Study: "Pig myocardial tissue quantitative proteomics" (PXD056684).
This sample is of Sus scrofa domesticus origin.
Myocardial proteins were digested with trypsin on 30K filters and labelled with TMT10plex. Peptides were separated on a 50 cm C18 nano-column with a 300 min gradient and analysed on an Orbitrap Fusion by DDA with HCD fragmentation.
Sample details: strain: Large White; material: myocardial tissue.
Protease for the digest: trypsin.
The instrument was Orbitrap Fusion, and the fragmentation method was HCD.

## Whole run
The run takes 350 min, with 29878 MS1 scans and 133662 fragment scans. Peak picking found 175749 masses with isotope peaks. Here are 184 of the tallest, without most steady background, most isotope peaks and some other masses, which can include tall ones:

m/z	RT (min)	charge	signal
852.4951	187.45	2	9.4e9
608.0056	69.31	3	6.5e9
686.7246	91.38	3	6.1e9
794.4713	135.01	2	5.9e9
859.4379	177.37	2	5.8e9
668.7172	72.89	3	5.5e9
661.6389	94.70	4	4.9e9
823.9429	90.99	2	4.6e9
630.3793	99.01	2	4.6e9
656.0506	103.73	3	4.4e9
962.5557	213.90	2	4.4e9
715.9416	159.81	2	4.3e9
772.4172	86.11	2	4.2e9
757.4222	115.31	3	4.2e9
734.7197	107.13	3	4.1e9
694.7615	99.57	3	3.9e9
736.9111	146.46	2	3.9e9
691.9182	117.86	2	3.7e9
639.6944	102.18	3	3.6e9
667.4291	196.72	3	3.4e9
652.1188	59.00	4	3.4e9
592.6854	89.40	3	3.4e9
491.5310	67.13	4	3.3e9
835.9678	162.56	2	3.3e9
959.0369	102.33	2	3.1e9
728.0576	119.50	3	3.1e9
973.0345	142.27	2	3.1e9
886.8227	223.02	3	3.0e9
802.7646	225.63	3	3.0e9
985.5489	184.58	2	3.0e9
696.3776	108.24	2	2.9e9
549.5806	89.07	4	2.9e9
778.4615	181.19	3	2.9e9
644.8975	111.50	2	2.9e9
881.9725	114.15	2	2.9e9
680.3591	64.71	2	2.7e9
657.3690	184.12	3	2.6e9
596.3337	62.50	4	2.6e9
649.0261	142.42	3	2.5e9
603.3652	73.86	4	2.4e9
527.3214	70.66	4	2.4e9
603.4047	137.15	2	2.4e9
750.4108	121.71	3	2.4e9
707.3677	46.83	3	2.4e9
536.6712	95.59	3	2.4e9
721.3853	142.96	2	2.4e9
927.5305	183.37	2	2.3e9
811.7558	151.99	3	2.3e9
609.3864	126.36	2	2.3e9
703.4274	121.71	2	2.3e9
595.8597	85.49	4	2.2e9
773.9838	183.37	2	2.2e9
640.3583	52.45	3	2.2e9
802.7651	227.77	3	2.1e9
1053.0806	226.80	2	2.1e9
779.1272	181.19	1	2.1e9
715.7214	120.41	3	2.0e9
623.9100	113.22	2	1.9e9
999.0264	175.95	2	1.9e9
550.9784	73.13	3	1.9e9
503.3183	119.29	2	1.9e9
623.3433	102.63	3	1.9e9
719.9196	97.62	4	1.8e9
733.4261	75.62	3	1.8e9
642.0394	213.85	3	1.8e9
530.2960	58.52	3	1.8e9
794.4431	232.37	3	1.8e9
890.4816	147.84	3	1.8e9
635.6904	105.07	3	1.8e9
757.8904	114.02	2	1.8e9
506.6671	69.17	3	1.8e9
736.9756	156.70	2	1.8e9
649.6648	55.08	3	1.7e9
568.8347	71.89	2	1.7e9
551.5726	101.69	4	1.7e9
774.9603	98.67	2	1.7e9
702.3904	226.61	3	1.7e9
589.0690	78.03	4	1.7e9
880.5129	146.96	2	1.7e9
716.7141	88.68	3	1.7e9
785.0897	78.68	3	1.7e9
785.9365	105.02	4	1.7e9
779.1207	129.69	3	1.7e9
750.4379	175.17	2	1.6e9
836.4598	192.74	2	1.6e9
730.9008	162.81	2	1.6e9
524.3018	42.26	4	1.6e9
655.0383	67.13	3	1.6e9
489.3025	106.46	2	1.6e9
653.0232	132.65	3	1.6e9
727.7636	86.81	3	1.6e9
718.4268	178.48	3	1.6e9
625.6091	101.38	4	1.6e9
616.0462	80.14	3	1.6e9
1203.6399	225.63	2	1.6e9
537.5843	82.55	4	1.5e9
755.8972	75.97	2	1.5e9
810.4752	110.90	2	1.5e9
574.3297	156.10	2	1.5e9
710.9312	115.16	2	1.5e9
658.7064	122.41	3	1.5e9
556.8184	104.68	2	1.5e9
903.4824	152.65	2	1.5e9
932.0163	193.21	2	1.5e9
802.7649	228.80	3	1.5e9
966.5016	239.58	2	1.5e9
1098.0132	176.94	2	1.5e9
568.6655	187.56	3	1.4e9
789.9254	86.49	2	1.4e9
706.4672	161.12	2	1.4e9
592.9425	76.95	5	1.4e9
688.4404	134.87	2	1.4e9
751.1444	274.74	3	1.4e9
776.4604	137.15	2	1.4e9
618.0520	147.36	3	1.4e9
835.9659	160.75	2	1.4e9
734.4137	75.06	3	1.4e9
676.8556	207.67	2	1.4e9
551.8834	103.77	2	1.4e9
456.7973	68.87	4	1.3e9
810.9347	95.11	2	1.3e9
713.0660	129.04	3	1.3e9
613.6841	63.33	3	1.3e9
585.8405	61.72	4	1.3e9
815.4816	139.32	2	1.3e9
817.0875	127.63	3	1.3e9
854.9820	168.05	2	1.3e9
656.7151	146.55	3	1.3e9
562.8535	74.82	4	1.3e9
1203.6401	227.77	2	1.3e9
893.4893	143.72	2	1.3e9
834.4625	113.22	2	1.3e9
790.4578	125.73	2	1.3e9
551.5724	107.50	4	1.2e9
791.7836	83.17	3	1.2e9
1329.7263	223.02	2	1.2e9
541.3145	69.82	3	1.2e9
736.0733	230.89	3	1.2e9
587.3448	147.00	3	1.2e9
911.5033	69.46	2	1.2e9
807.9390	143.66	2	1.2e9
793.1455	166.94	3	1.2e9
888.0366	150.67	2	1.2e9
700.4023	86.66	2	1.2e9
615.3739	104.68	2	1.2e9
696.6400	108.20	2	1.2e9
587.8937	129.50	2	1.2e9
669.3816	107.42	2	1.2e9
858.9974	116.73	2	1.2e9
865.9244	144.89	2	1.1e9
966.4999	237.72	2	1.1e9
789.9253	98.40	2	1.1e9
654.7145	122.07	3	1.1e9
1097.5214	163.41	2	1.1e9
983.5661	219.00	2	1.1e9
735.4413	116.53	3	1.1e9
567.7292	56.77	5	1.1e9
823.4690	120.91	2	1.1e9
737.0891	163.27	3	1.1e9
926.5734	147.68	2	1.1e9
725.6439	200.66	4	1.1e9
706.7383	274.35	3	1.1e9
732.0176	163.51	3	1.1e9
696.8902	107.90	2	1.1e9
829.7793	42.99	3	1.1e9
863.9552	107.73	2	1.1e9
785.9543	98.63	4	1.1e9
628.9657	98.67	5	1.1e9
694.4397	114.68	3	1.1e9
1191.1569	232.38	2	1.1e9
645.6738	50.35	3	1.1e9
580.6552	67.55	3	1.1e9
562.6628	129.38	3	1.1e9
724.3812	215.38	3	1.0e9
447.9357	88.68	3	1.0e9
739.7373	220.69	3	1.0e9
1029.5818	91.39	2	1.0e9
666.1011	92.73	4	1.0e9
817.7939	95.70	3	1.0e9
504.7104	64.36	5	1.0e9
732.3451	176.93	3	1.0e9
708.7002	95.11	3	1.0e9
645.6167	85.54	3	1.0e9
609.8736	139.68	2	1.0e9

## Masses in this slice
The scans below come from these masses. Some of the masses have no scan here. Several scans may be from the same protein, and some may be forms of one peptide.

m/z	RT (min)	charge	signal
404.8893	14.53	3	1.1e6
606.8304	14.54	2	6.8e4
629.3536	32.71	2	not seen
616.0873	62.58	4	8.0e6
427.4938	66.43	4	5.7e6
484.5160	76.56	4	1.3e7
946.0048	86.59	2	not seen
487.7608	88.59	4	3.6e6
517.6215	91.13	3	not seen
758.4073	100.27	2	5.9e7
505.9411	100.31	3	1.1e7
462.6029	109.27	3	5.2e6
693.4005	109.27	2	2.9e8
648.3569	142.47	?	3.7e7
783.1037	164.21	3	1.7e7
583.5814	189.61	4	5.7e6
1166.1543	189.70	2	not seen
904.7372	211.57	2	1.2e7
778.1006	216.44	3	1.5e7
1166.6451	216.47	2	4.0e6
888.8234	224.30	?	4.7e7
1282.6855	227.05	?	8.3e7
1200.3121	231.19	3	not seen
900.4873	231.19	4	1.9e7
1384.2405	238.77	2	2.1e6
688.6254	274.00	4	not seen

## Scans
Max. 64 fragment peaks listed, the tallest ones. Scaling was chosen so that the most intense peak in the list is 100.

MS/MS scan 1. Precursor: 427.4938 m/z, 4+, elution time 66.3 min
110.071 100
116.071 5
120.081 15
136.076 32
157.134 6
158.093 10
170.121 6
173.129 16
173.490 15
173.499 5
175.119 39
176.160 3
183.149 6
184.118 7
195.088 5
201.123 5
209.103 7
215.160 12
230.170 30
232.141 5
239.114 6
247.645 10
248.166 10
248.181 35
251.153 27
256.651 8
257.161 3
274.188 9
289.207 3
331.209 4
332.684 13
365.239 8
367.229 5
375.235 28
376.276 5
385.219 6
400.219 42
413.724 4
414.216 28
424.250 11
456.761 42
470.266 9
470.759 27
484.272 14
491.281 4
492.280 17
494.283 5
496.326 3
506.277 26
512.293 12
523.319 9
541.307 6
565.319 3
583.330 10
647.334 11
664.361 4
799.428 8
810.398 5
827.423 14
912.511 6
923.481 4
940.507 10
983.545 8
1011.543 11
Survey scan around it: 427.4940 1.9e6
Peaks accounted for:
ion	m/z
imm(H)	110.071
imm(Y)	136.076
y1-NH3	158.093
int(TV-CO)	173.129
y1	175.119
int(TV)	201.123
int(AH)	209.103
intact tag	230.170
int(HT)	239.114
y4-H2O^2	247.645
b2^2	251.153
y4^2	256.651
y2-NH3	257.161
y2	274.188
b3^2	332.684
y3	375.235
b4^2	414.216
b5^2	470.759
b2-NH3	484.272
y4-H2O	494.283
b6^2	506.277
y4	512.293
y5-H2O	565.319
y5	583.330
b3-NH3	647.334
b3	664.361
a4	799.428
b4-NH3	810.398
b4	827.423
a5	912.511
b5-NH3	923.481
b5	940.507
a6	983.545
b6	1011.543
Assignment: (+229.16)-RDYYLALAHTVR (secure, 99%)
Source protein: Alpha-1,4 glucan phosphorylase (A0A8D1HY44)

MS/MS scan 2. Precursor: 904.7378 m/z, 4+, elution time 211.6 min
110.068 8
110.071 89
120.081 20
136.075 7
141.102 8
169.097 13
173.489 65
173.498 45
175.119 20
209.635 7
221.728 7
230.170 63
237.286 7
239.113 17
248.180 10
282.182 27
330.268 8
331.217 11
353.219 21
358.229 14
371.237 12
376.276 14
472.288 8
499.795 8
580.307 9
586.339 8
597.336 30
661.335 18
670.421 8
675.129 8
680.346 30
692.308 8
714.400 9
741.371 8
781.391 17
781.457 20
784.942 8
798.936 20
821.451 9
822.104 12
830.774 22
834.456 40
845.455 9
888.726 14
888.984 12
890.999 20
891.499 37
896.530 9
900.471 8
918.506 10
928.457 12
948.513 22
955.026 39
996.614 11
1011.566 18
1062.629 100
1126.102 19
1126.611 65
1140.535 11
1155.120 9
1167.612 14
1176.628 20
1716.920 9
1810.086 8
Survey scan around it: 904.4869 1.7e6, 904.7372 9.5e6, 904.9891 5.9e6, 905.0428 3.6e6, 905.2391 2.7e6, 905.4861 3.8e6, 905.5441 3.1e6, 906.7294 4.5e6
Peaks accounted for:
ion	m/z
imm(H)	110.071
imm(F)	120.081
y1	175.119
intact tag	230.170
int(PAL)	282.182
b1	331.217
int(PALA)	353.219
y3-CH4SO	371.237
y5-CH4SO	597.336
y5	661.335
b4	680.346
b5	781.391
y7-CH4SO	781.457
b10^2	798.936
b11^2	834.456
y7	845.455
b12^2	890.999
b12^2 13C	891.499
a6	900.471
b6	928.457
b13^2	955.026
b14^2	1011.566
y10-CH4SO	1062.629
b16^2	1126.102
b16^2 13C	1126.611
b8	1140.535
b17-H2O^2	1167.612
b17^2	1176.628
Assignment: (+229.16)-TSFDTFPDK(+229.16)VAIQLNDTHPALAIPELM(+15.99)R isolated at M+1 (probable, 90%) or (+229.16)-TSFDTFPDK(+229.16)VAIQLNDTHPALAIP(+15.99)ELMR isolated at M+1 (outside chance, 10%)
Too few site-determining ions to place the modification firmly.
Source protein: Alpha-1,4 glucan phosphorylase (A0A8D1HY44)

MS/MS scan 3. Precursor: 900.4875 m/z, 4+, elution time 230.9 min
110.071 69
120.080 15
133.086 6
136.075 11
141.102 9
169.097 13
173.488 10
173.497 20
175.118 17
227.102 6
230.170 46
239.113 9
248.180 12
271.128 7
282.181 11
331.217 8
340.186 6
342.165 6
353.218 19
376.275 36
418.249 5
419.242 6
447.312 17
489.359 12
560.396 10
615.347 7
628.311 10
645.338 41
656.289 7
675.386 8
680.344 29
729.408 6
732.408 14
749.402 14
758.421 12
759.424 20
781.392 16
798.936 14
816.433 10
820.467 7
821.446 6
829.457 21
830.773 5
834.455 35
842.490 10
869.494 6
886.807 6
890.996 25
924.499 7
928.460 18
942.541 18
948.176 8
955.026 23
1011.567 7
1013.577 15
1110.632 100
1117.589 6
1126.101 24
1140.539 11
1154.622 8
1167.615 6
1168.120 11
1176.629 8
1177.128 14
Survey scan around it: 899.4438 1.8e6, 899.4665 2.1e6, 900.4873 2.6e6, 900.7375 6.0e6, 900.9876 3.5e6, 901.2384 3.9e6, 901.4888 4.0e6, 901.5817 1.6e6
Peaks accounted for:
ion	m/z
imm(H)	110.071
imm(F)	120.080
int(PA-CO)	141.102
int(PA)	169.097
y1	175.118
int(PE)	227.102
intact tag	230.170
int(TH)	239.113
int(PAL)	282.181
b1	331.217
int(IPE)	340.186
int(PALA)	353.218
b2	418.249
y3	419.242
y11-H2O^2	615.347
y5-NH3	628.311
y5	645.338
b4	680.344
b9^2	749.402
y6	758.421
b5	781.392
b10^2	798.936
y20^3	820.467
y7	829.457
b11^2	834.455
b12^2	890.996
b6	928.460
y8	942.541
b13^2	955.026
b14^2	1011.567
y9	1013.577
y10	1110.632
b16-NH3^2	1117.589
b16^2	1126.101
b8	1140.539
b17-H2O^2	1167.615
b17-NH3^2	1168.120
b17^2	1176.629
b17^2 13C	1177.128
Assignment: (+229.16)-TSFDTFPDK(+229.16)VAIQLNDTHPALAIPELMR (secure, 99%)
Source protein: Alpha-1,4 glucan phosphorylase (A0A8D1HY44)

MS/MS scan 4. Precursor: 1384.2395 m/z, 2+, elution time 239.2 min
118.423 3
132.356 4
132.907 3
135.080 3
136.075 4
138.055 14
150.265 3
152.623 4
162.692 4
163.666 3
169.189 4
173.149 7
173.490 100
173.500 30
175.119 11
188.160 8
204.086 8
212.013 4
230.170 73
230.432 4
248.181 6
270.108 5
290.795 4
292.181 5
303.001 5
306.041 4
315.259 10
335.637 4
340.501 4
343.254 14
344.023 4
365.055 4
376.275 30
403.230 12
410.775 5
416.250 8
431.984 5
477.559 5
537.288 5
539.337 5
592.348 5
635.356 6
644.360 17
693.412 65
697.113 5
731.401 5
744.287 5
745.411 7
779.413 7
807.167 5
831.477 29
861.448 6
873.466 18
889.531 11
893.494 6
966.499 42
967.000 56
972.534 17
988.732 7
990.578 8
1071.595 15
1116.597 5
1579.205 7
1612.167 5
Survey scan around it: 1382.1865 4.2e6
Peaks accounted for:
ion	m/z
imm(Y)	136.075
intact tag	230.170
y1	376.275
b1	416.250
y2	539.337
b3	644.360
y4	693.412
b4	745.411
b5	873.466
y6	889.531
b6	972.534
y7	990.578
b7	1071.595
Assignment: (+229.16)-WLDTQVVLAM(+15.99)PYDTPVPGYK(+229.16) (secure, 99%)
Source protein: Alpha-1,4 glucan phosphorylase (A0A8D1HY44)
Looks chimeric with: (+229.16)-IYEGSILEADC(+57.02)DILIPAASEK(+229.16) (2+), giving y3 592.348, b3 635.356, b5 779.413, y6 831.477

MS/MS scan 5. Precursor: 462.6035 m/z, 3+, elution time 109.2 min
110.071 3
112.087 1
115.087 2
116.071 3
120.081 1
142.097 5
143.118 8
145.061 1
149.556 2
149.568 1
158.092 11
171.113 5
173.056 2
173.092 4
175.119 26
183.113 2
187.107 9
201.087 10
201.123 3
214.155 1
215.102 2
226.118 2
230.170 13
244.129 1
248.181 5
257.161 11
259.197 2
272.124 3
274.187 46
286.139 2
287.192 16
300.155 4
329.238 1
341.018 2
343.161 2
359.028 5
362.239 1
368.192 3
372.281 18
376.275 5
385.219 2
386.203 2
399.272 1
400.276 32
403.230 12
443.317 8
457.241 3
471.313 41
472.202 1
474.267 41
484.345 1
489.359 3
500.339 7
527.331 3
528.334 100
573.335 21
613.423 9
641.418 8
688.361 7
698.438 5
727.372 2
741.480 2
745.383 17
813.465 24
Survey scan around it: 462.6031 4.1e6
Peaks accounted for:
ion	m/z
imm(R-NH3)	112.087
int(GL-CO)	143.118
int(GD-CO)	145.061
y1-NH3	158.092
int(GL)	171.113
int(GD)	173.056
int(AE-CO)	173.092
y1	175.119
int(DV-CO)	187.107
int(AE)	201.087
int(DV)	215.102
intact tag	230.170
y2-NH3	257.161
a1	259.197
int(GDV)	272.124
y2	274.187
int(LGD)	286.139
b1	287.192
int(VAE)	300.155
int(GLGD)	343.161
a2	372.281
y3-H2O	385.219
y3-NH3	386.203
b2	400.276
y3	403.230
a3	443.317
y4-NH3	457.241
b3	471.313
y4	474.267
a4	500.339
b4	528.334
y5	573.335
a5	613.423
b5	641.418
y6	688.361
b6	698.438
y7-H2O	727.372
y7	745.383
b7	813.465
Assignment: (+229.16)-GLAGLGDVAEVR (secure, 99%)
Source protein: Alpha-1,4 glucan phosphorylase (A0A8D1HY44)

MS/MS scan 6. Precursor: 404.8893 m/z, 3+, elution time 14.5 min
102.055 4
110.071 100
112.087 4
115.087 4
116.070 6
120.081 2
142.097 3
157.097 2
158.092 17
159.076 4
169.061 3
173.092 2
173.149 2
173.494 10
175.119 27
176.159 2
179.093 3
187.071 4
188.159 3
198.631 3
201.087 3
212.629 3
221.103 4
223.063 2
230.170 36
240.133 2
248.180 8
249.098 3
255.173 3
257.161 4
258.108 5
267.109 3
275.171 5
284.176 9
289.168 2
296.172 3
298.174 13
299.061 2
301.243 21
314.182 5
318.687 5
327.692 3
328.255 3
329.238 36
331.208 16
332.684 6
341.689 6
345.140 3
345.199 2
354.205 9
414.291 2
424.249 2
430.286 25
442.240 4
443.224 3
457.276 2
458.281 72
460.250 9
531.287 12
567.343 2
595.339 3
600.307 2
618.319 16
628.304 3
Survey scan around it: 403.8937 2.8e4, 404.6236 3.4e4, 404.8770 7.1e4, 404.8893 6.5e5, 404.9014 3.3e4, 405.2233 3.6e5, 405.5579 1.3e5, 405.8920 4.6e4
Peaks accounted for:
ion	m/z
imm(E)	102.055
imm(H)	110.071
imm(R-NH3)	112.087
int(GV)	157.097
y1-NH3	158.092
int(SA)	159.076
int(EG-H2O)	169.061
int(AE-CO)	173.092
y1	175.119
int(EG)	187.071
int(AE)	201.087
intact tag	230.170
int(EH-H2O)	249.098
y2-NH3	257.161
int(AEG)	258.108
int(EH)	267.109
b3-H2O^2	289.168
b3^2	298.174
a1	301.243
y3-NH3	314.182
b1	329.238
y3	331.208
b4-H2O^2	332.684
b4^2	341.689
int(SAEG)	345.140
a2	430.286
y4-H2O	442.240
y4-NH3	443.224
b2	458.281
y4	460.250
y5	531.287
a3	567.343
b3	595.339
y6-H2O	600.307
y6	618.319
Assignment: (+229.16)-VEHSAEGVR (secure, 99%)
Source protein: Alpha-1,4 glucan phosphorylase (A0A8D1HY44)

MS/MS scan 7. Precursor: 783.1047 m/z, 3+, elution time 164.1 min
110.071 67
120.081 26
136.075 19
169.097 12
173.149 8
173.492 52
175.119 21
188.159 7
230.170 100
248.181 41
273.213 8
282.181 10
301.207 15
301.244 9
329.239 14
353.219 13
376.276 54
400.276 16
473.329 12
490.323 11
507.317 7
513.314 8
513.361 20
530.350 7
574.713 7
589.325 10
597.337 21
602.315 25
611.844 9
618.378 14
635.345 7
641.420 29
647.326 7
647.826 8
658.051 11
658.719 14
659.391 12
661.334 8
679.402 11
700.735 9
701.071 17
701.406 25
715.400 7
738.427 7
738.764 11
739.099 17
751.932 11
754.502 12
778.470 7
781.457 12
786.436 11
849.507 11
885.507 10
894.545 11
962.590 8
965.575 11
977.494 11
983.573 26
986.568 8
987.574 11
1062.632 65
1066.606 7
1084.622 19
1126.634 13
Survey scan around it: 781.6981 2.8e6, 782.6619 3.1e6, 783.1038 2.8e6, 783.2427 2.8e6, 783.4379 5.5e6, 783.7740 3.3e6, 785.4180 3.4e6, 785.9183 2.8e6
Peaks accounted for:
ion	m/z
imm(H)	110.071
y1	175.119
intact tag	230.170
int(PAL)	282.181
a1	301.244
b1	329.239
int(PALA)	353.219
b2	400.276
b3	513.361
y5-CH4SO	597.337
b4	641.420
y5	661.334
b12^2	751.932
b5	754.502
y7-CH4SO	781.457
y8-CH4SO	894.545
y9-CH4SO	965.575
b7	983.573
y10-CH4SO	1062.632
b8-H2O	1066.606
b8	1084.622
y10	1126.634
Assignment: (+229.16)-VAIQLNDTHPALAIPELM(+15.99)R (secure, 98%)
Source protein: Alpha-1,4 glucan phosphorylase (A0A8D1HY44)

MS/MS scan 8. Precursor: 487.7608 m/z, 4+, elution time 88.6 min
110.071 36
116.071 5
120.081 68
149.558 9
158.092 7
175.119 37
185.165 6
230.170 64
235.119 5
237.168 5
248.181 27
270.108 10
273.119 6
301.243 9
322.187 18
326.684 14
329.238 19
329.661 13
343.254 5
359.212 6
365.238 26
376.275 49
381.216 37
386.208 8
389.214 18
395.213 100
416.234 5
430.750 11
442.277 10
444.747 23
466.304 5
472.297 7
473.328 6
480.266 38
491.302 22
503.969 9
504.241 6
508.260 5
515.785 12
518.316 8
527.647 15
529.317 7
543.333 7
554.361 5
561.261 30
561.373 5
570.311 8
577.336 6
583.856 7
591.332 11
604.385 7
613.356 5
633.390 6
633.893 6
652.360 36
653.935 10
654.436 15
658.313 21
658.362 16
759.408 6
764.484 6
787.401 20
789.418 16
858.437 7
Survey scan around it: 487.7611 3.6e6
Peaks accounted for:
ion	m/z
imm(H)	110.071
imm(F)	120.081
y1-NH3	158.092
y1	175.119
intact tag	230.170
int(PGD)	270.108
y2-NH3	273.119
b3^2	326.684
y6^2	329.661
b4-H2O^2	386.208
y3	389.214
b4^2	395.213
b5^2	444.747
b6^2	480.266
y4	504.241
b7^2	515.785
y5	561.261
b3	652.360
y6	658.313
b4	789.418
Assignment: (+229.16)-H(+57.02)LDHVAALFPGDVDR (favoured, 70%)
Source protein: a variant or close relative of Alpha-1,4 glucan phosphorylase (A0A8D1HY44), if the peptide is right

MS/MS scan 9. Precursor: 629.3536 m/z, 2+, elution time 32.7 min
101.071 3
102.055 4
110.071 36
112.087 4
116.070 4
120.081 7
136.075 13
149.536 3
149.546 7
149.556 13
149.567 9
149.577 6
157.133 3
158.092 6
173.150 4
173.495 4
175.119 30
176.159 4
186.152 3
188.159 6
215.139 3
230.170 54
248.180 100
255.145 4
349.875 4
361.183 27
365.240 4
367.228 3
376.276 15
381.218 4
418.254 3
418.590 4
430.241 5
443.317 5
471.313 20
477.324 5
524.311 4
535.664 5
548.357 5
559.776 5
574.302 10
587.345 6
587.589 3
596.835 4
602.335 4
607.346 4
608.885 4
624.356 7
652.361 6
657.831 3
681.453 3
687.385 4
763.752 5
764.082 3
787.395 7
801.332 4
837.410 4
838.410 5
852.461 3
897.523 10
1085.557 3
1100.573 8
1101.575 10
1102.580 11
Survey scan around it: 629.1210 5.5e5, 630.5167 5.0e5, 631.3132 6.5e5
Peaks accounted for:
ion	m/z
imm(E)	102.055
imm(R-NH3)	112.087
y1-NH3	158.092
y1	175.119
intact tag	230.170
y3	361.183
a2	443.317
b2	471.313
b4	681.453
y7	787.395
b6	897.523
Assignment: (+42.01)-AK(+229.16)PLTDGER (secure, 98%)
Source protein: Alpha-1,4 glucan phosphorylase (A0A8D1HY44)

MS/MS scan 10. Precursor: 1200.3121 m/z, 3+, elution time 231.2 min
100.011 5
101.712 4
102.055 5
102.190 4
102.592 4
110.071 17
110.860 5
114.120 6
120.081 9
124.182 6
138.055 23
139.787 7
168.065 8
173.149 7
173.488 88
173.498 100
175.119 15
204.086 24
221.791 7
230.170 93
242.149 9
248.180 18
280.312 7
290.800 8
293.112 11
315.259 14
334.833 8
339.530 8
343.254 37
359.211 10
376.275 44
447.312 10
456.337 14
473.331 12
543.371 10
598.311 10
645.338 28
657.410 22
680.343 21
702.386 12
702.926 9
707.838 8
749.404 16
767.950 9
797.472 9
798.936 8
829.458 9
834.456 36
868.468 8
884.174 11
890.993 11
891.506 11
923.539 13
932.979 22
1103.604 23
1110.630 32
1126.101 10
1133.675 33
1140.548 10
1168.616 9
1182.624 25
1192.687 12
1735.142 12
Same neutral mass as scan 3, at another charge and at about the same time. Shared peaks include that scan's b10^2, b11^2, b12^2, b16^2, y1, y5, y7 and y10.
Peaks accounted for:
ion	m/z
imm(E)	102.055
imm(H)	110.071
imm(F)	120.081
y1	175.119
intact tag	230.170
y5	645.338
b4	680.343
b9^2	749.404
b10^2	798.936
y7	829.458
b11^2	834.456
b12^2	890.993
y10	1110.630
b16^2	1126.101
b8	1140.548
Assignment: (+229.16)-TSFDTFPDK(+229.16)VAIQLNDTHPALAIPELMR (probable, 90%)
Source protein: Alpha-1,4 glucan phosphorylase (A0A8D1HY44)

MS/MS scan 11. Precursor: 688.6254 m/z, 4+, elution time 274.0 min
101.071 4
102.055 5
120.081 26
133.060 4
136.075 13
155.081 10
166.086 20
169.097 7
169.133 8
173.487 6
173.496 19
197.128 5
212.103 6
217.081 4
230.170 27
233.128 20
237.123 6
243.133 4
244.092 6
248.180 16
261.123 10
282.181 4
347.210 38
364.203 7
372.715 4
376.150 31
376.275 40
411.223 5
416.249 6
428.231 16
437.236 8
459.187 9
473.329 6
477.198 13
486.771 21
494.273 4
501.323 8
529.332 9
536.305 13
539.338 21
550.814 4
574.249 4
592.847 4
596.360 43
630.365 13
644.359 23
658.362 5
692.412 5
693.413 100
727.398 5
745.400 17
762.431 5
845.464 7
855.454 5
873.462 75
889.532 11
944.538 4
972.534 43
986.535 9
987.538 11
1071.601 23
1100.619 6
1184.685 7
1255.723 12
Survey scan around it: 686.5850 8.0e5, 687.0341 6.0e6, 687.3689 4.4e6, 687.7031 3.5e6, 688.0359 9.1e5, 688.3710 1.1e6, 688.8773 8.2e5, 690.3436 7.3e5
Compared with scan 4, the neutral mass is about 15.99 Da lighter. Recurring here: scan 4's b3, b5, b6, b7, y1, y2, y4 and y6.
Peaks accounted for:
ion	m/z
imm(Q)	101.071
imm(Y)	136.075
int(PG)	155.081
int(PV-CO)	169.133
int(PV)	197.128
int(DT)	217.081
intact tag	230.170
int(PY-CO)	233.128
int(PY)	261.123
y4^2	347.210
int(PYD)	376.150
y1	376.275
b1	416.249
int(PYDT)	477.198
b2	529.332
y2	539.338
int(PYDTP)	574.249
y3	596.360
b3	644.359
y4	693.413
b4-H2O	727.398
b5-H2O	855.454
b5	873.462
y6	889.532
a6	944.538
b6	972.534
b7	1071.601
b8	1184.685
b9	1255.723
Assignment: (+229.16)-WLDTQVVLAMPYDTPVPGYK(+229.16) (secure, 99%)
Source protein: Alpha-1,4 glucan phosphorylase (A0A8D1HY44)

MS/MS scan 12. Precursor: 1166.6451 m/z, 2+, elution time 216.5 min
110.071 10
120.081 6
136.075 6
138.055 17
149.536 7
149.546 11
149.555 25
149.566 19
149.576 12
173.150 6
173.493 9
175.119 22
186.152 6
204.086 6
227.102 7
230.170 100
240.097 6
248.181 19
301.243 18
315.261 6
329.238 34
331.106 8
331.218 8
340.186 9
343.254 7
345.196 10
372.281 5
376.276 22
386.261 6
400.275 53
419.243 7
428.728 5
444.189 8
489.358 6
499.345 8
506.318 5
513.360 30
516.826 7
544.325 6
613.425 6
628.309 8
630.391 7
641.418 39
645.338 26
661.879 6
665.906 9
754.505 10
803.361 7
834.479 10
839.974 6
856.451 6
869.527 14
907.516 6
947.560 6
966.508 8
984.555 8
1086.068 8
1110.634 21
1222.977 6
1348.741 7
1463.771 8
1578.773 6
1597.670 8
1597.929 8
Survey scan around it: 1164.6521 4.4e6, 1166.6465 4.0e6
Compared with scan 7, this peptide measures about 15.02 Da lighter. Shared peaks include that scan's b1, b2, b3, b4, b5 and y1.
Peaks accounted for:
ion	m/z
imm(H)	110.071
y1	175.119
int(PE)	227.102
intact tag	230.170
a1	301.243
b1	329.238
int(IPE)	340.186
a2	372.281
b2	400.275
y3	419.243
b3	513.360
a4	613.425
y5-NH3	628.309
b4	641.418
y5	645.338
b5	754.505
b6	869.527
b7	984.555
y10	1110.634
y12	1348.741
y13	1463.771
Assignment: (+229.16)-VAIQLN(+0.98)DTHPALAIPELMR (secure, 99%)
Source protein: Alpha-1,4 glucan phosphorylase (A0A8D1HY44)

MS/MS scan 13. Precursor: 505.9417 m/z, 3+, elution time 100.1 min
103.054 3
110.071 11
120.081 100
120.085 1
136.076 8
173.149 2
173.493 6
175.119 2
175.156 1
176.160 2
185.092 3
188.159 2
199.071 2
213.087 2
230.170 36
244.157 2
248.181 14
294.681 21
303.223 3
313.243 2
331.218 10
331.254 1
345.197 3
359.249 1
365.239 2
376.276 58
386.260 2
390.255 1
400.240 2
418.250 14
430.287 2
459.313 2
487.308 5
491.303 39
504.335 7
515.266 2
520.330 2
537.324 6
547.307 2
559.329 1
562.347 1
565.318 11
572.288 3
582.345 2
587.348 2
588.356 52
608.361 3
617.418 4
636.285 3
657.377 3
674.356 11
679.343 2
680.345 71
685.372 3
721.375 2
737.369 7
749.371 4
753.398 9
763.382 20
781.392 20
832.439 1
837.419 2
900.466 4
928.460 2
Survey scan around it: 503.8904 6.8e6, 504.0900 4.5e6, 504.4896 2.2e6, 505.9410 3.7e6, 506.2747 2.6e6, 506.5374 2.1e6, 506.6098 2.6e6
Compared with scan 3, this peptide measures about 2083.12 Da lighter. Shared peaks include scan 3's b1, b2, b4, b5 and b6.
Peaks accounted for:
ion	m/z
imm(F)	120.081
int(PD-CO)	185.092
int(PD)	213.087
intact tag	230.170
y3^2	294.681
a1	303.223
b1	331.218
y1-NH3	359.249
y1	376.276
a2	390.255
b2-H2O	400.240
b2	418.250
y2	491.303
a3	537.324
b3-H2O	547.307
b3	565.318
y3	588.356
b4	680.345
a5	753.398
b5-H2O	763.382
b5	781.392
a6	900.466
b6	928.460
Assignment: (+229.16)-TSFDTFPDK(+229.16) (secure, 99%)
Source protein: Alpha-1,4 glucan phosphorylase (A0A8D1HY44)

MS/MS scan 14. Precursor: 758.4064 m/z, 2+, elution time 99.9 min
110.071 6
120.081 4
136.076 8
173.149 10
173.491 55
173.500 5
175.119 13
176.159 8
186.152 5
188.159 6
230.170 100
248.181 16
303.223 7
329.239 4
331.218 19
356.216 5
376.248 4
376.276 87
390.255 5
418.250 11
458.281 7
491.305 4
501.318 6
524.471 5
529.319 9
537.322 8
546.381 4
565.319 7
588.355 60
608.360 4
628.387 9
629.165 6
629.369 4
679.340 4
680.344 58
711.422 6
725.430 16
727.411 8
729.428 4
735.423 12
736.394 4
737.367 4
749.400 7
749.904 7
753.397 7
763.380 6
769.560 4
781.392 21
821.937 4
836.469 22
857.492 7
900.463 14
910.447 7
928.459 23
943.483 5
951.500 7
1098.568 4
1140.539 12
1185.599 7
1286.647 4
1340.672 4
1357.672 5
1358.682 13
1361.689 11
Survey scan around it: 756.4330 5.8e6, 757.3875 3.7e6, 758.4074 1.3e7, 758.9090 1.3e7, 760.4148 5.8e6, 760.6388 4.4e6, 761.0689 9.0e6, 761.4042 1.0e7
Same neutral mass as scan 13, in a different charge state and at about the same time. Recurring here: scan 13's b2, b3, b4, b5, b6, y1, y2 and y3.
Peaks accounted for:
ion	m/z
imm(F)	120.081
intact tag	230.170
a1	303.223
b1	331.218
y1	376.276
a2	390.255
b2	418.250
y2	491.305
a3	537.322
b3	565.319
y3	588.355
b4	680.344
y4	735.423
p-H2O^2	749.400
p-H2O^2 13C	749.904
a5	753.397
b5-H2O	763.380
b5	781.392
y5	836.469
a6	900.463
b6-H2O	910.447
b6	928.459
y6	951.500
y7	1098.568
b8	1140.539
y8	1185.599
Assignment: (+229.16)-TSFDTFPDK(+229.16) (secure, 99%)
Source protein: Alpha-1,4 glucan phosphorylase (A0A8D1HY44)

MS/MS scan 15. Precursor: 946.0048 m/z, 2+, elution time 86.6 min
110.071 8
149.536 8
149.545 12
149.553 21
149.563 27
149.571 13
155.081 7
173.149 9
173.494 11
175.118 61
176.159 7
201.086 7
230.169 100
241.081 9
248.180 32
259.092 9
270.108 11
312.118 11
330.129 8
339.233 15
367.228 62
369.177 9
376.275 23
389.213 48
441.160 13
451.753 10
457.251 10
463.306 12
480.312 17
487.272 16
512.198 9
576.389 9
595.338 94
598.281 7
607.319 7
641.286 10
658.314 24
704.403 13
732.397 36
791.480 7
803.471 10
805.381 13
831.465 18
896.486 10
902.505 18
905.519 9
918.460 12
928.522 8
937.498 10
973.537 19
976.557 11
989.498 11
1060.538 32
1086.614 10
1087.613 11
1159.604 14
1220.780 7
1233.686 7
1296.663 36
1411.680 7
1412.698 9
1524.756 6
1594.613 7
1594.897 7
Peaks accounted for:
ion	m/z
imm(H)	110.071
int(PG)	155.081
y1	175.118
intact tag	230.169
int(PGD)	270.108
int(DVD)	330.129
a1	339.233
b1	367.228
int(PGDV)	369.177
y3	389.213
b2	480.312
b7^2	487.272
b3	595.338
y6-NH3	641.286
y6	658.314
a4	704.403
b4	732.397
a5	803.471
y7	805.381
b5	831.465
b6	902.505
y8	918.460
b7	973.537
y9	989.498
y10	1060.538
b8	1086.614
b8 13C	1087.613
y11	1159.604
b9	1233.686
y12	1296.663
y13	1411.680
Assignment: (+229.16)-HLDHVAALFPGDVDR (secure, 99%)
Source protein: a variant or close relative of Alpha-1,4 glucan phosphorylase (A0A8D1HY44)

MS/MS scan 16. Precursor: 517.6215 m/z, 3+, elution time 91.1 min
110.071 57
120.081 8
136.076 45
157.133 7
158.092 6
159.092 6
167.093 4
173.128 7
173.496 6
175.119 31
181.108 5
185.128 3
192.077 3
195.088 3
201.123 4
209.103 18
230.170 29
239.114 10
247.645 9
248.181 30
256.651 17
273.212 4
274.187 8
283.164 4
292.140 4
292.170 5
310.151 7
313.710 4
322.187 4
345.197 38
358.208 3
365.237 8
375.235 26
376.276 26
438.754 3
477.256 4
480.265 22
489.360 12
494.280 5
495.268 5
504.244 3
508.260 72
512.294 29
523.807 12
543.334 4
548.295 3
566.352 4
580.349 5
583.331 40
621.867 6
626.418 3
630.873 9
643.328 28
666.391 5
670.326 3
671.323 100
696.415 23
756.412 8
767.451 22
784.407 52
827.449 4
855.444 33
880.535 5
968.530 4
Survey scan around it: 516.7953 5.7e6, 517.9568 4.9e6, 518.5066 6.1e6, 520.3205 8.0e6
Against scan 1, this peptide measures about 156.10 Da lighter. The peaks in common include that scan's y1, y2, y3, y4, y4^2 and y5. Shifted by that mass: scan 1's b3 to 508.260 (b2 here), b4 to 671.323 (b3 here), b5 to 784.407 (b4 here), b6 to 855.444 (b5 here).
Peaks accounted for:
ion	m/z
imm(H)	110.071
imm(Y)	136.076
int(LA-CO)	157.133
y1-NH3	158.092
int(TV-CO)	173.128
y1	175.119
int(AH-CO)	181.108
int(LA)	185.128
int(TV)	201.123
int(AH)	209.103
intact tag	230.170
int(HT)	239.114
y4-H2O^2	247.645
y4^2	256.651
y2	274.187
y5-H2O^2	283.164
int(AHT-H2O)	292.140
y5^2	292.170
int(AHT)	310.151
int(LAH)	322.187
b1	345.197
y3-NH3	358.208
y3	375.235
a2	480.265
y4-H2O	494.280
y4-NH3	495.268
b2	508.260
y4	512.294
y5	583.331
a3	643.328
b3	671.323
y6	696.415
a4	756.412
y7	767.451
b4	784.407
a5	827.449
b5	855.444
y8	880.535
b6	968.530
Assignment: (+229.16)-DYYLALAHTVR (secure, 99%)
Source protein: Alpha-1,4 glucan phosphorylase (A0A8D1HY44)

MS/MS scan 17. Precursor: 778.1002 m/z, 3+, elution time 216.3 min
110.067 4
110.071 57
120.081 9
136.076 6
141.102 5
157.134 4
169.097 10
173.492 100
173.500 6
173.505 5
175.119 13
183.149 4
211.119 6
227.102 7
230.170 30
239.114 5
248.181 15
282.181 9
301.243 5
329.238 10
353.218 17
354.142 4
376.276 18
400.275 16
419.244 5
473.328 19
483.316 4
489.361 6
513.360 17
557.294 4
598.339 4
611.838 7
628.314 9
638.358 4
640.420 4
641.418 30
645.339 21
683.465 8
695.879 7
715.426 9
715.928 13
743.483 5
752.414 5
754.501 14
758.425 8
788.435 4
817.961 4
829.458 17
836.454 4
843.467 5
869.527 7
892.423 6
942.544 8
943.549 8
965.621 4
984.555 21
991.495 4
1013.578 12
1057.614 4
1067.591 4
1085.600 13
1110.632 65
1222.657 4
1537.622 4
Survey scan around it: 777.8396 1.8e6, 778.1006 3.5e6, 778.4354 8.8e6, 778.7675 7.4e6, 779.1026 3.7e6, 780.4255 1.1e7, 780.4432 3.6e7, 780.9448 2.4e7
Same neutral mass as scan 12, in a different charge state and at about the same time. Recurring here: that scan's b4, b5, b6, b7, y1, y3, y5 and y10.
Peaks accounted for:
ion	m/z
imm(H)	110.071
int(PA-CO)	141.102
int(PA)	169.097
y1	175.119
int(TH-CO)	211.119
int(PE)	227.102
intact tag	230.170
int(TH)	239.114
int(PAL)	282.181
a1	301.243
b1	329.238
int(PALA)	353.218
int(DTH)	354.142
b2	400.275
y3	419.244
b3	513.360
b9^2	611.838
y5-NH3	628.314
b4	641.418
y5	645.339
b11^2	695.879
b12^2	752.414
b5	754.501
y6	758.425
y7	829.458
b6	869.527
y8	942.544
y8 13C	943.549
b7	984.555
y9	1013.578
a8	1057.614
b8-H2O	1067.591
b8	1085.600
y10	1110.632
b9	1222.657
Assignment: (+229.16)-VAIQLN(+0.98)DTHPALAIPELMR (secure, 99%)
Source protein: Alpha-1,4 glucan phosphorylase (A0A8D1HY44)

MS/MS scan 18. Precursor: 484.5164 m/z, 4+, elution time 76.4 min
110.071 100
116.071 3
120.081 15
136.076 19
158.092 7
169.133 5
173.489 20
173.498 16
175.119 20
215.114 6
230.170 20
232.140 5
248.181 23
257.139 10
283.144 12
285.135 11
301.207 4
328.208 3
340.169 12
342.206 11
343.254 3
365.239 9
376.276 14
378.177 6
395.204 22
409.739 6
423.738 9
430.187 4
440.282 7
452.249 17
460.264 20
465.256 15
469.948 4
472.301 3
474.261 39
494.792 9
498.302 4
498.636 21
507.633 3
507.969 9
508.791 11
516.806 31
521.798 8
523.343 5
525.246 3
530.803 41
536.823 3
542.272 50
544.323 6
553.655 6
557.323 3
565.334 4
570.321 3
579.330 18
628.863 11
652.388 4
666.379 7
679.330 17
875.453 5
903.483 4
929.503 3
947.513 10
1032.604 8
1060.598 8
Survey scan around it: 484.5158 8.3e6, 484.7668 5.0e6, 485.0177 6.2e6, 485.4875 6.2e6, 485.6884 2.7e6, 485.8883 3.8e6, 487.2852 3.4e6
Peaks accounted for:
ion	m/z
imm(H)	110.071
imm(F)	120.081
imm(Y)	136.076
y1-NH3	158.092
y1	175.119
y2-NH3	215.114
intact tag	230.170
y2	232.140
int(HF-CO)	257.139
int(HF)	285.135
b1	301.207
y5^2	340.169
b4^2	342.206
y3-NH3	378.177
y3	395.204
b5^2	423.738
b2-NH3	440.282
b6^2	474.261
b7-H2O^2	521.798
y4-NH3	525.246
b7^2	530.803
y4	542.272
b8-H2O^2	570.321
b8^2	579.330
b9^2	628.863
b4-NH3	666.379
y5	679.330
y7	875.453
b6-H2O	929.503
b6	947.513
a7	1032.604
b7	1060.598
Assignment: (+229.16)-ARPEYTLPVHFYGR (secure, 99%)
Source protein: Alpha-1,4 glucan phosphorylase (A0A8D1HY44)

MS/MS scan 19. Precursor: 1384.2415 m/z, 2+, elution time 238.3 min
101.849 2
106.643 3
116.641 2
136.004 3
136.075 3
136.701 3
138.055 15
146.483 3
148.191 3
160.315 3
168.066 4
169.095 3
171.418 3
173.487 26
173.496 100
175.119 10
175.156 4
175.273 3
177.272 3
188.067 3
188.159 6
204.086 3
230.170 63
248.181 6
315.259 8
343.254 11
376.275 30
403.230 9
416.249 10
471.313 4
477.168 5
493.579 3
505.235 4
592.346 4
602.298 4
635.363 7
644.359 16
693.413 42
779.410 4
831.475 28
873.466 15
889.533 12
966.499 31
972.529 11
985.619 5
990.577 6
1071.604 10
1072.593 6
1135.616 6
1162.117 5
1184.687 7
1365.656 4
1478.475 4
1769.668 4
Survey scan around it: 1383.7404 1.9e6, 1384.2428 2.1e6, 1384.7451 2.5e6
The same precursor as scan 4. Recurring here: that scan's b3, b5, b6, b7, y1, y4, y6 and y7.
Peaks accounted for:
ion	m/z
imm(Y)	136.075
intact tag	230.170
y1	376.275
b1	416.249
b3	644.359
y4	693.413
b5	873.466
y6	889.533
b6	972.529
y7	990.577
b7	1071.604
b8	1184.687
Assignment: (+229.16)-WLDTQVVLAM(+15.99)PYDTPVPGYK(+229.16) (secure, 99%)
Source protein: Alpha-1,4 glucan phosphorylase (A0A8D1HY44)
Looks chimeric with: (+229.16)-IYEGSILEADC(+57.02)DILIPAASEK(+229.16) (2+), giving y3 592.346, b3 635.363, b5 779.410, y6 831.475

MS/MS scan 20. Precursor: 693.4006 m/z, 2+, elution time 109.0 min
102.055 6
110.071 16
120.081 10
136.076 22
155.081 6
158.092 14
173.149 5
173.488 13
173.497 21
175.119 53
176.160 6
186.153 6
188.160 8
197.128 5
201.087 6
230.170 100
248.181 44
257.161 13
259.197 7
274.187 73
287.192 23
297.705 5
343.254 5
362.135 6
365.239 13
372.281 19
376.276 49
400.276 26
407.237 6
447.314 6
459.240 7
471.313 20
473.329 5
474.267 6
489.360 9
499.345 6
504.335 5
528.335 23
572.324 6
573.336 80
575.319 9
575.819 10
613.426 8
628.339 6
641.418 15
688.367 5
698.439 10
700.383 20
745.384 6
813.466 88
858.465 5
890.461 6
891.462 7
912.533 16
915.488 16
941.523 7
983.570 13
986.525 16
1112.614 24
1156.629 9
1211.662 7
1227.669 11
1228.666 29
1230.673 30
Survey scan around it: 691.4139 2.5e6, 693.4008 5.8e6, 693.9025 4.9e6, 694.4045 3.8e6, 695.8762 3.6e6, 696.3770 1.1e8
The same neutral mass as scan 5, in a different charge state and at about the same time. The peaks in common include scan 5's b6, b7, y1, y2, y4, y5, y6 and y7.
Peaks accounted for:
ion	m/z
imm(E)	102.055
y1-NH3	158.092
y1	175.119
int(AE)	201.087
intact tag	230.170
y2-NH3	257.161
a1	259.197
y2	274.187
b1	287.192
a2	372.281
b2	400.276
b3	471.313
y4	474.267
b4	528.335
y5	573.336
a5	613.426
b5	641.418
y6	688.367
b6	698.439
y7	745.384
b7	813.466
y8	858.465
b8	912.533
y9	915.488
b9	983.570
y10	986.525
b10	1112.614
Assignment: (+229.16)-GLAGLGDVAEVR (secure, 99%)
Source protein: Alpha-1,4 glucan phosphorylase (A0A8D1HY44)

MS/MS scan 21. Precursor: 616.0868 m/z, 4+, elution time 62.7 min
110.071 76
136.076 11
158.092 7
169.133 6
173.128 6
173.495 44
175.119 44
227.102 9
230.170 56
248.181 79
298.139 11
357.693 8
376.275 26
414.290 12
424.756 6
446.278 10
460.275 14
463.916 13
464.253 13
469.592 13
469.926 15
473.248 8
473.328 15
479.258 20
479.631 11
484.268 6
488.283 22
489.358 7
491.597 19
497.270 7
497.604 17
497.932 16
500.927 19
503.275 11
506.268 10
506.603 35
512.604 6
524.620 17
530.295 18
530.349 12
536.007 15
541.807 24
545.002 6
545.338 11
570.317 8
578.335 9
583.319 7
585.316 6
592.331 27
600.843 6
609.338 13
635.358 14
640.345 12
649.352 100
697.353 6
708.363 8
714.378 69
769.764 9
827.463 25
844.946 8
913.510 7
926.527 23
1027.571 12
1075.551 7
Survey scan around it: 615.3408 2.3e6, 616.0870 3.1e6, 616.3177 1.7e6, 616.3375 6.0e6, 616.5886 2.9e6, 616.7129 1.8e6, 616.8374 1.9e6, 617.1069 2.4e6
Peaks accounted for:
ion	m/z
imm(H)	110.071
imm(Y)	136.076
y1-NH3	158.092
y1	175.119
int(PE)	227.102
intact tag	230.170
int(PEA)	298.139
y6^2	357.693
b3^2	424.756
b4^2	460.275
y4	488.283
b9^3	512.604
b5^2	541.807
b11^3	583.319
b6^2	592.331
b7-H2O^2	640.345
b7^2	649.352
y6-NH3	697.353
y6	714.378
y7	827.463
y8	926.527
y9	1027.571
Assignment: (+229.16)-K(+229.16)TC(+57.02)AYTNHTVLPEALER (secure, 99%)
Source protein: Alpha-1,4 glucan phosphorylase (A0A8D1HY44)

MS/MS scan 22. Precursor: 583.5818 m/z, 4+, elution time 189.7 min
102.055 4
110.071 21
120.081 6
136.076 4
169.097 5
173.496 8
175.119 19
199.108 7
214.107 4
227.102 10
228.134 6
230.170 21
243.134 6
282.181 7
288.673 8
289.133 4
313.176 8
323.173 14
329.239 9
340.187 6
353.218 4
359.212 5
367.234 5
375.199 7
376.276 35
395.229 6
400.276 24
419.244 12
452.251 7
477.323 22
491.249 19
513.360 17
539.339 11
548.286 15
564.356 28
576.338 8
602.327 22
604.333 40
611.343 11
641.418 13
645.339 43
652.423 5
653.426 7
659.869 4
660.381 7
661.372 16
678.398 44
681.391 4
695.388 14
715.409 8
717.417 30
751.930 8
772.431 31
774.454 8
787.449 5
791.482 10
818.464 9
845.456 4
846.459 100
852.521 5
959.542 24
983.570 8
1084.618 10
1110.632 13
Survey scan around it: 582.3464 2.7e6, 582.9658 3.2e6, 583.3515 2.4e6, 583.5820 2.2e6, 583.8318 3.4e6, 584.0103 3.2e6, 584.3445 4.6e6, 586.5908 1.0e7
Relative to scan 12, the neutral mass is about 0.98 Da lighter. The peaks in common include that scan's b1, b2, b3, b4, y1, y3, y5 and y10. Shifted by that mass: scan 12's b7 to 983.570.
Peaks accounted for:
ion	m/z
imm(E)	102.055
imm(H)	110.071
y1	175.119
intact tag	230.170
int(PAL)	282.181
y2-NH3	289.133
y5^2	323.173
b1	329.239
int(IPE)	340.187
int(PALA)	353.218
b2	400.276
y3	419.244
b3	513.360
y4	548.286
b9^2	611.343
b4	641.418
y5	645.339
b10^2	659.869
b11^2	695.388
b12^2	751.930
b13^2	787.449
b7	983.570
b8	1084.618
y10	1110.632
Assignment: (+229.16)-VAIQLNDTHPALAIPELMR (secure, 99%)
Source protein: Alpha-1,4 glucan phosphorylase (A0A8D1HY44)
Looks chimeric with: (+229.16)-TC(+57.02)ILEILNSTK(+229.16) (3+), giving y1 376.276, y2 477.323, b2 491.249, y3 564.356, b3 604.333, y4 678.398, b4 717.417, y5 791.482, b5 846.459, b6 959.542

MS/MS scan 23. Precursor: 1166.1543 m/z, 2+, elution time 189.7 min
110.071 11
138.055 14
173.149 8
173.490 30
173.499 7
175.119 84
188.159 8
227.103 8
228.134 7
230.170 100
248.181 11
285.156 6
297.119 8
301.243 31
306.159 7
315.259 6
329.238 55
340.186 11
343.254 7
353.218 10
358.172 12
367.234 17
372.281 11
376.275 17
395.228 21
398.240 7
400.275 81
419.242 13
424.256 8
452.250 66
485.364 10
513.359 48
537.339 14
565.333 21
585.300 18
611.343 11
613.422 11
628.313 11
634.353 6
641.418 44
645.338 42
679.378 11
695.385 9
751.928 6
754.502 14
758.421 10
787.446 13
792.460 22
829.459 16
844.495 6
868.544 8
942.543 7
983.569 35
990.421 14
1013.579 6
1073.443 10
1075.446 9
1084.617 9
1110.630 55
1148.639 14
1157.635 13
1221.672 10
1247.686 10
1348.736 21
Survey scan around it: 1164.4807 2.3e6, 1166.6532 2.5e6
The same neutral mass as scan 22, at another charge and at about the same time. Shared peaks include that scan's b9^2, b11^2, b12^2, b13^2, y1, y3, y5 and y10.
Peaks accounted for:
ion	m/z
imm(H)	110.071
y1	175.119
int(PE)	227.103
int(LN)	228.134
intact tag	230.170
a1	301.243
y2	306.159
b1	329.238
int(IPE)	340.186
int(PALA)	353.218
a2	372.281
b2	400.275
y3	419.242
a3	485.364
b3	513.359
b9^2	611.343
a4	613.422
y5-NH3	628.313
b4	641.418
y5	645.338
b11^2	695.385
b12^2	751.928
b5	754.502
y6	758.421
b13^2	787.446
y7	829.459
b6	868.544
y8	942.543
b7	983.569
y9	1013.579
b8	1084.617
y10	1110.630
p-NH3^2	1157.635
b9	1221.672
y11	1247.686
y12	1348.736
Assignment: (+229.16)-VAIQLNDTHPALAIPELMR (secure, 99%)
Source protein: Alpha-1,4 glucan phosphorylase (A0A8D1HY44)

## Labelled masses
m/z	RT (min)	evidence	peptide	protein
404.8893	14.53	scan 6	(+229.16)-VEHSAEGVR	Alpha-1,4 glucan phosphorylase (A0A8D1HY44)
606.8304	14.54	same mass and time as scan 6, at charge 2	(+229.16)-VEHSAEGVR	Alpha-1,4 glucan phosphorylase (A0A8D1HY44)
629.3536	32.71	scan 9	(+42.01)-AK(+229.16)PLTDGER	Alpha-1,4 glucan phosphorylase (A0A8D1HY44)
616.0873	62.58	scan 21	(+229.16)-K(+229.16)TC(+57.02)AYTNHTVLPEALER	Alpha-1,4 glucan phosphorylase (A0A8D1HY44)
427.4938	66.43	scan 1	(+229.16)-RDYYLALAHTVR	Alpha-1,4 glucan phosphorylase (A0A8D1HY44)
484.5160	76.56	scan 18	(+229.16)-ARPEYTLPVHFYGR	Alpha-1,4 glucan phosphorylase (A0A8D1HY44)
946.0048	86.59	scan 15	(+229.16)-HLDHVAALFPGDVDR	a variant or close relative of Alpha-1,4 glucan phosphorylase (A0A8D1HY44)
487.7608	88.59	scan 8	(+229.16)-H(+57.02)LDHVAALFPGDVDR (uncertain)	a variant or close relative of Alpha-1,4 glucan phosphorylase (A0A8D1HY44), if the peptide is right
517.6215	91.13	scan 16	(+229.16)-DYYLALAHTVR	Alpha-1,4 glucan phosphorylase (A0A8D1HY44)
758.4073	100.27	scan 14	(+229.16)-TSFDTFPDK(+229.16)	Alpha-1,4 glucan phosphorylase (A0A8D1HY44)
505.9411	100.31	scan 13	(+229.16)-TSFDTFPDK(+229.16)	Alpha-1,4 glucan phosphorylase (A0A8D1HY44)
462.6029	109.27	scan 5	(+229.16)-GLAGLGDVAEVR	Alpha-1,4 glucan phosphorylase (A0A8D1HY44)
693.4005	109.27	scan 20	(+229.16)-GLAGLGDVAEVR	Alpha-1,4 glucan phosphorylase (A0A8D1HY44)
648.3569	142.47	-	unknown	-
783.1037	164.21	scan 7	(+229.16)-VAIQLNDTHPALAIPELM(+15.99)R	Alpha-1,4 glucan phosphorylase (A0A8D1HY44)
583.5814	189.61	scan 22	(+229.16)-VAIQLNDTHPALAIPELMR	Alpha-1,4 glucan phosphorylase (A0A8D1HY44)
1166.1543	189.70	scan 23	(+229.16)-VAIQLNDTHPALAIPELMR	Alpha-1,4 glucan phosphorylase (A0A8D1HY44)
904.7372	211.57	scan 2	(+229.16)-TSFDTFPDK(+229.16)VAIQLNDTHPALAIPELM(+15.99)R isolated at M+1 (site uncertain)	Alpha-1,4 glucan phosphorylase (A0A8D1HY44)
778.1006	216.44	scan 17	(+229.16)-VAIQLN(+0.98)DTHPALAIPELMR	Alpha-1,4 glucan phosphorylase (A0A8D1HY44)
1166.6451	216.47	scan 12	(+229.16)-VAIQLN(+0.98)DTHPALAIPELMR	Alpha-1,4 glucan phosphorylase (A0A8D1HY44)
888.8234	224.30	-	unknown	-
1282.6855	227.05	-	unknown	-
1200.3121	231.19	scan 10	(+229.16)-TSFDTFPDK(+229.16)VAIQLNDTHPALAIPELMR	Alpha-1,4 glucan phosphorylase (A0A8D1HY44)
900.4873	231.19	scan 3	(+229.16)-TSFDTFPDK(+229.16)VAIQLNDTHPALAIPELMR	Alpha-1,4 glucan phosphorylase (A0A8D1HY44)
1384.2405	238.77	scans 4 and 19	(+229.16)-WLDTQVVLAM(+15.99)PYDTPVPGYK(+229.16)	Alpha-1,4 glucan phosphorylase (A0A8D1HY44)
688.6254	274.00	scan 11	(+229.16)-WLDTQVVLAMPYDTPVPGYK(+229.16)	Alpha-1,4 glucan phosphorylase (A0A8D1HY44)

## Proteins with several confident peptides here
- Scans 1, 2, 3, 4, 5, 6, 7, 9, 10, 11, 12, 13, 14, 15, 16, 17, 18, 19, 20, 21, 22 and 23: 12 peptides of Alpha-1,4 glucan phosphorylase (A0A8D1HY44) or of its close relatives. Scan 8 may belong here too.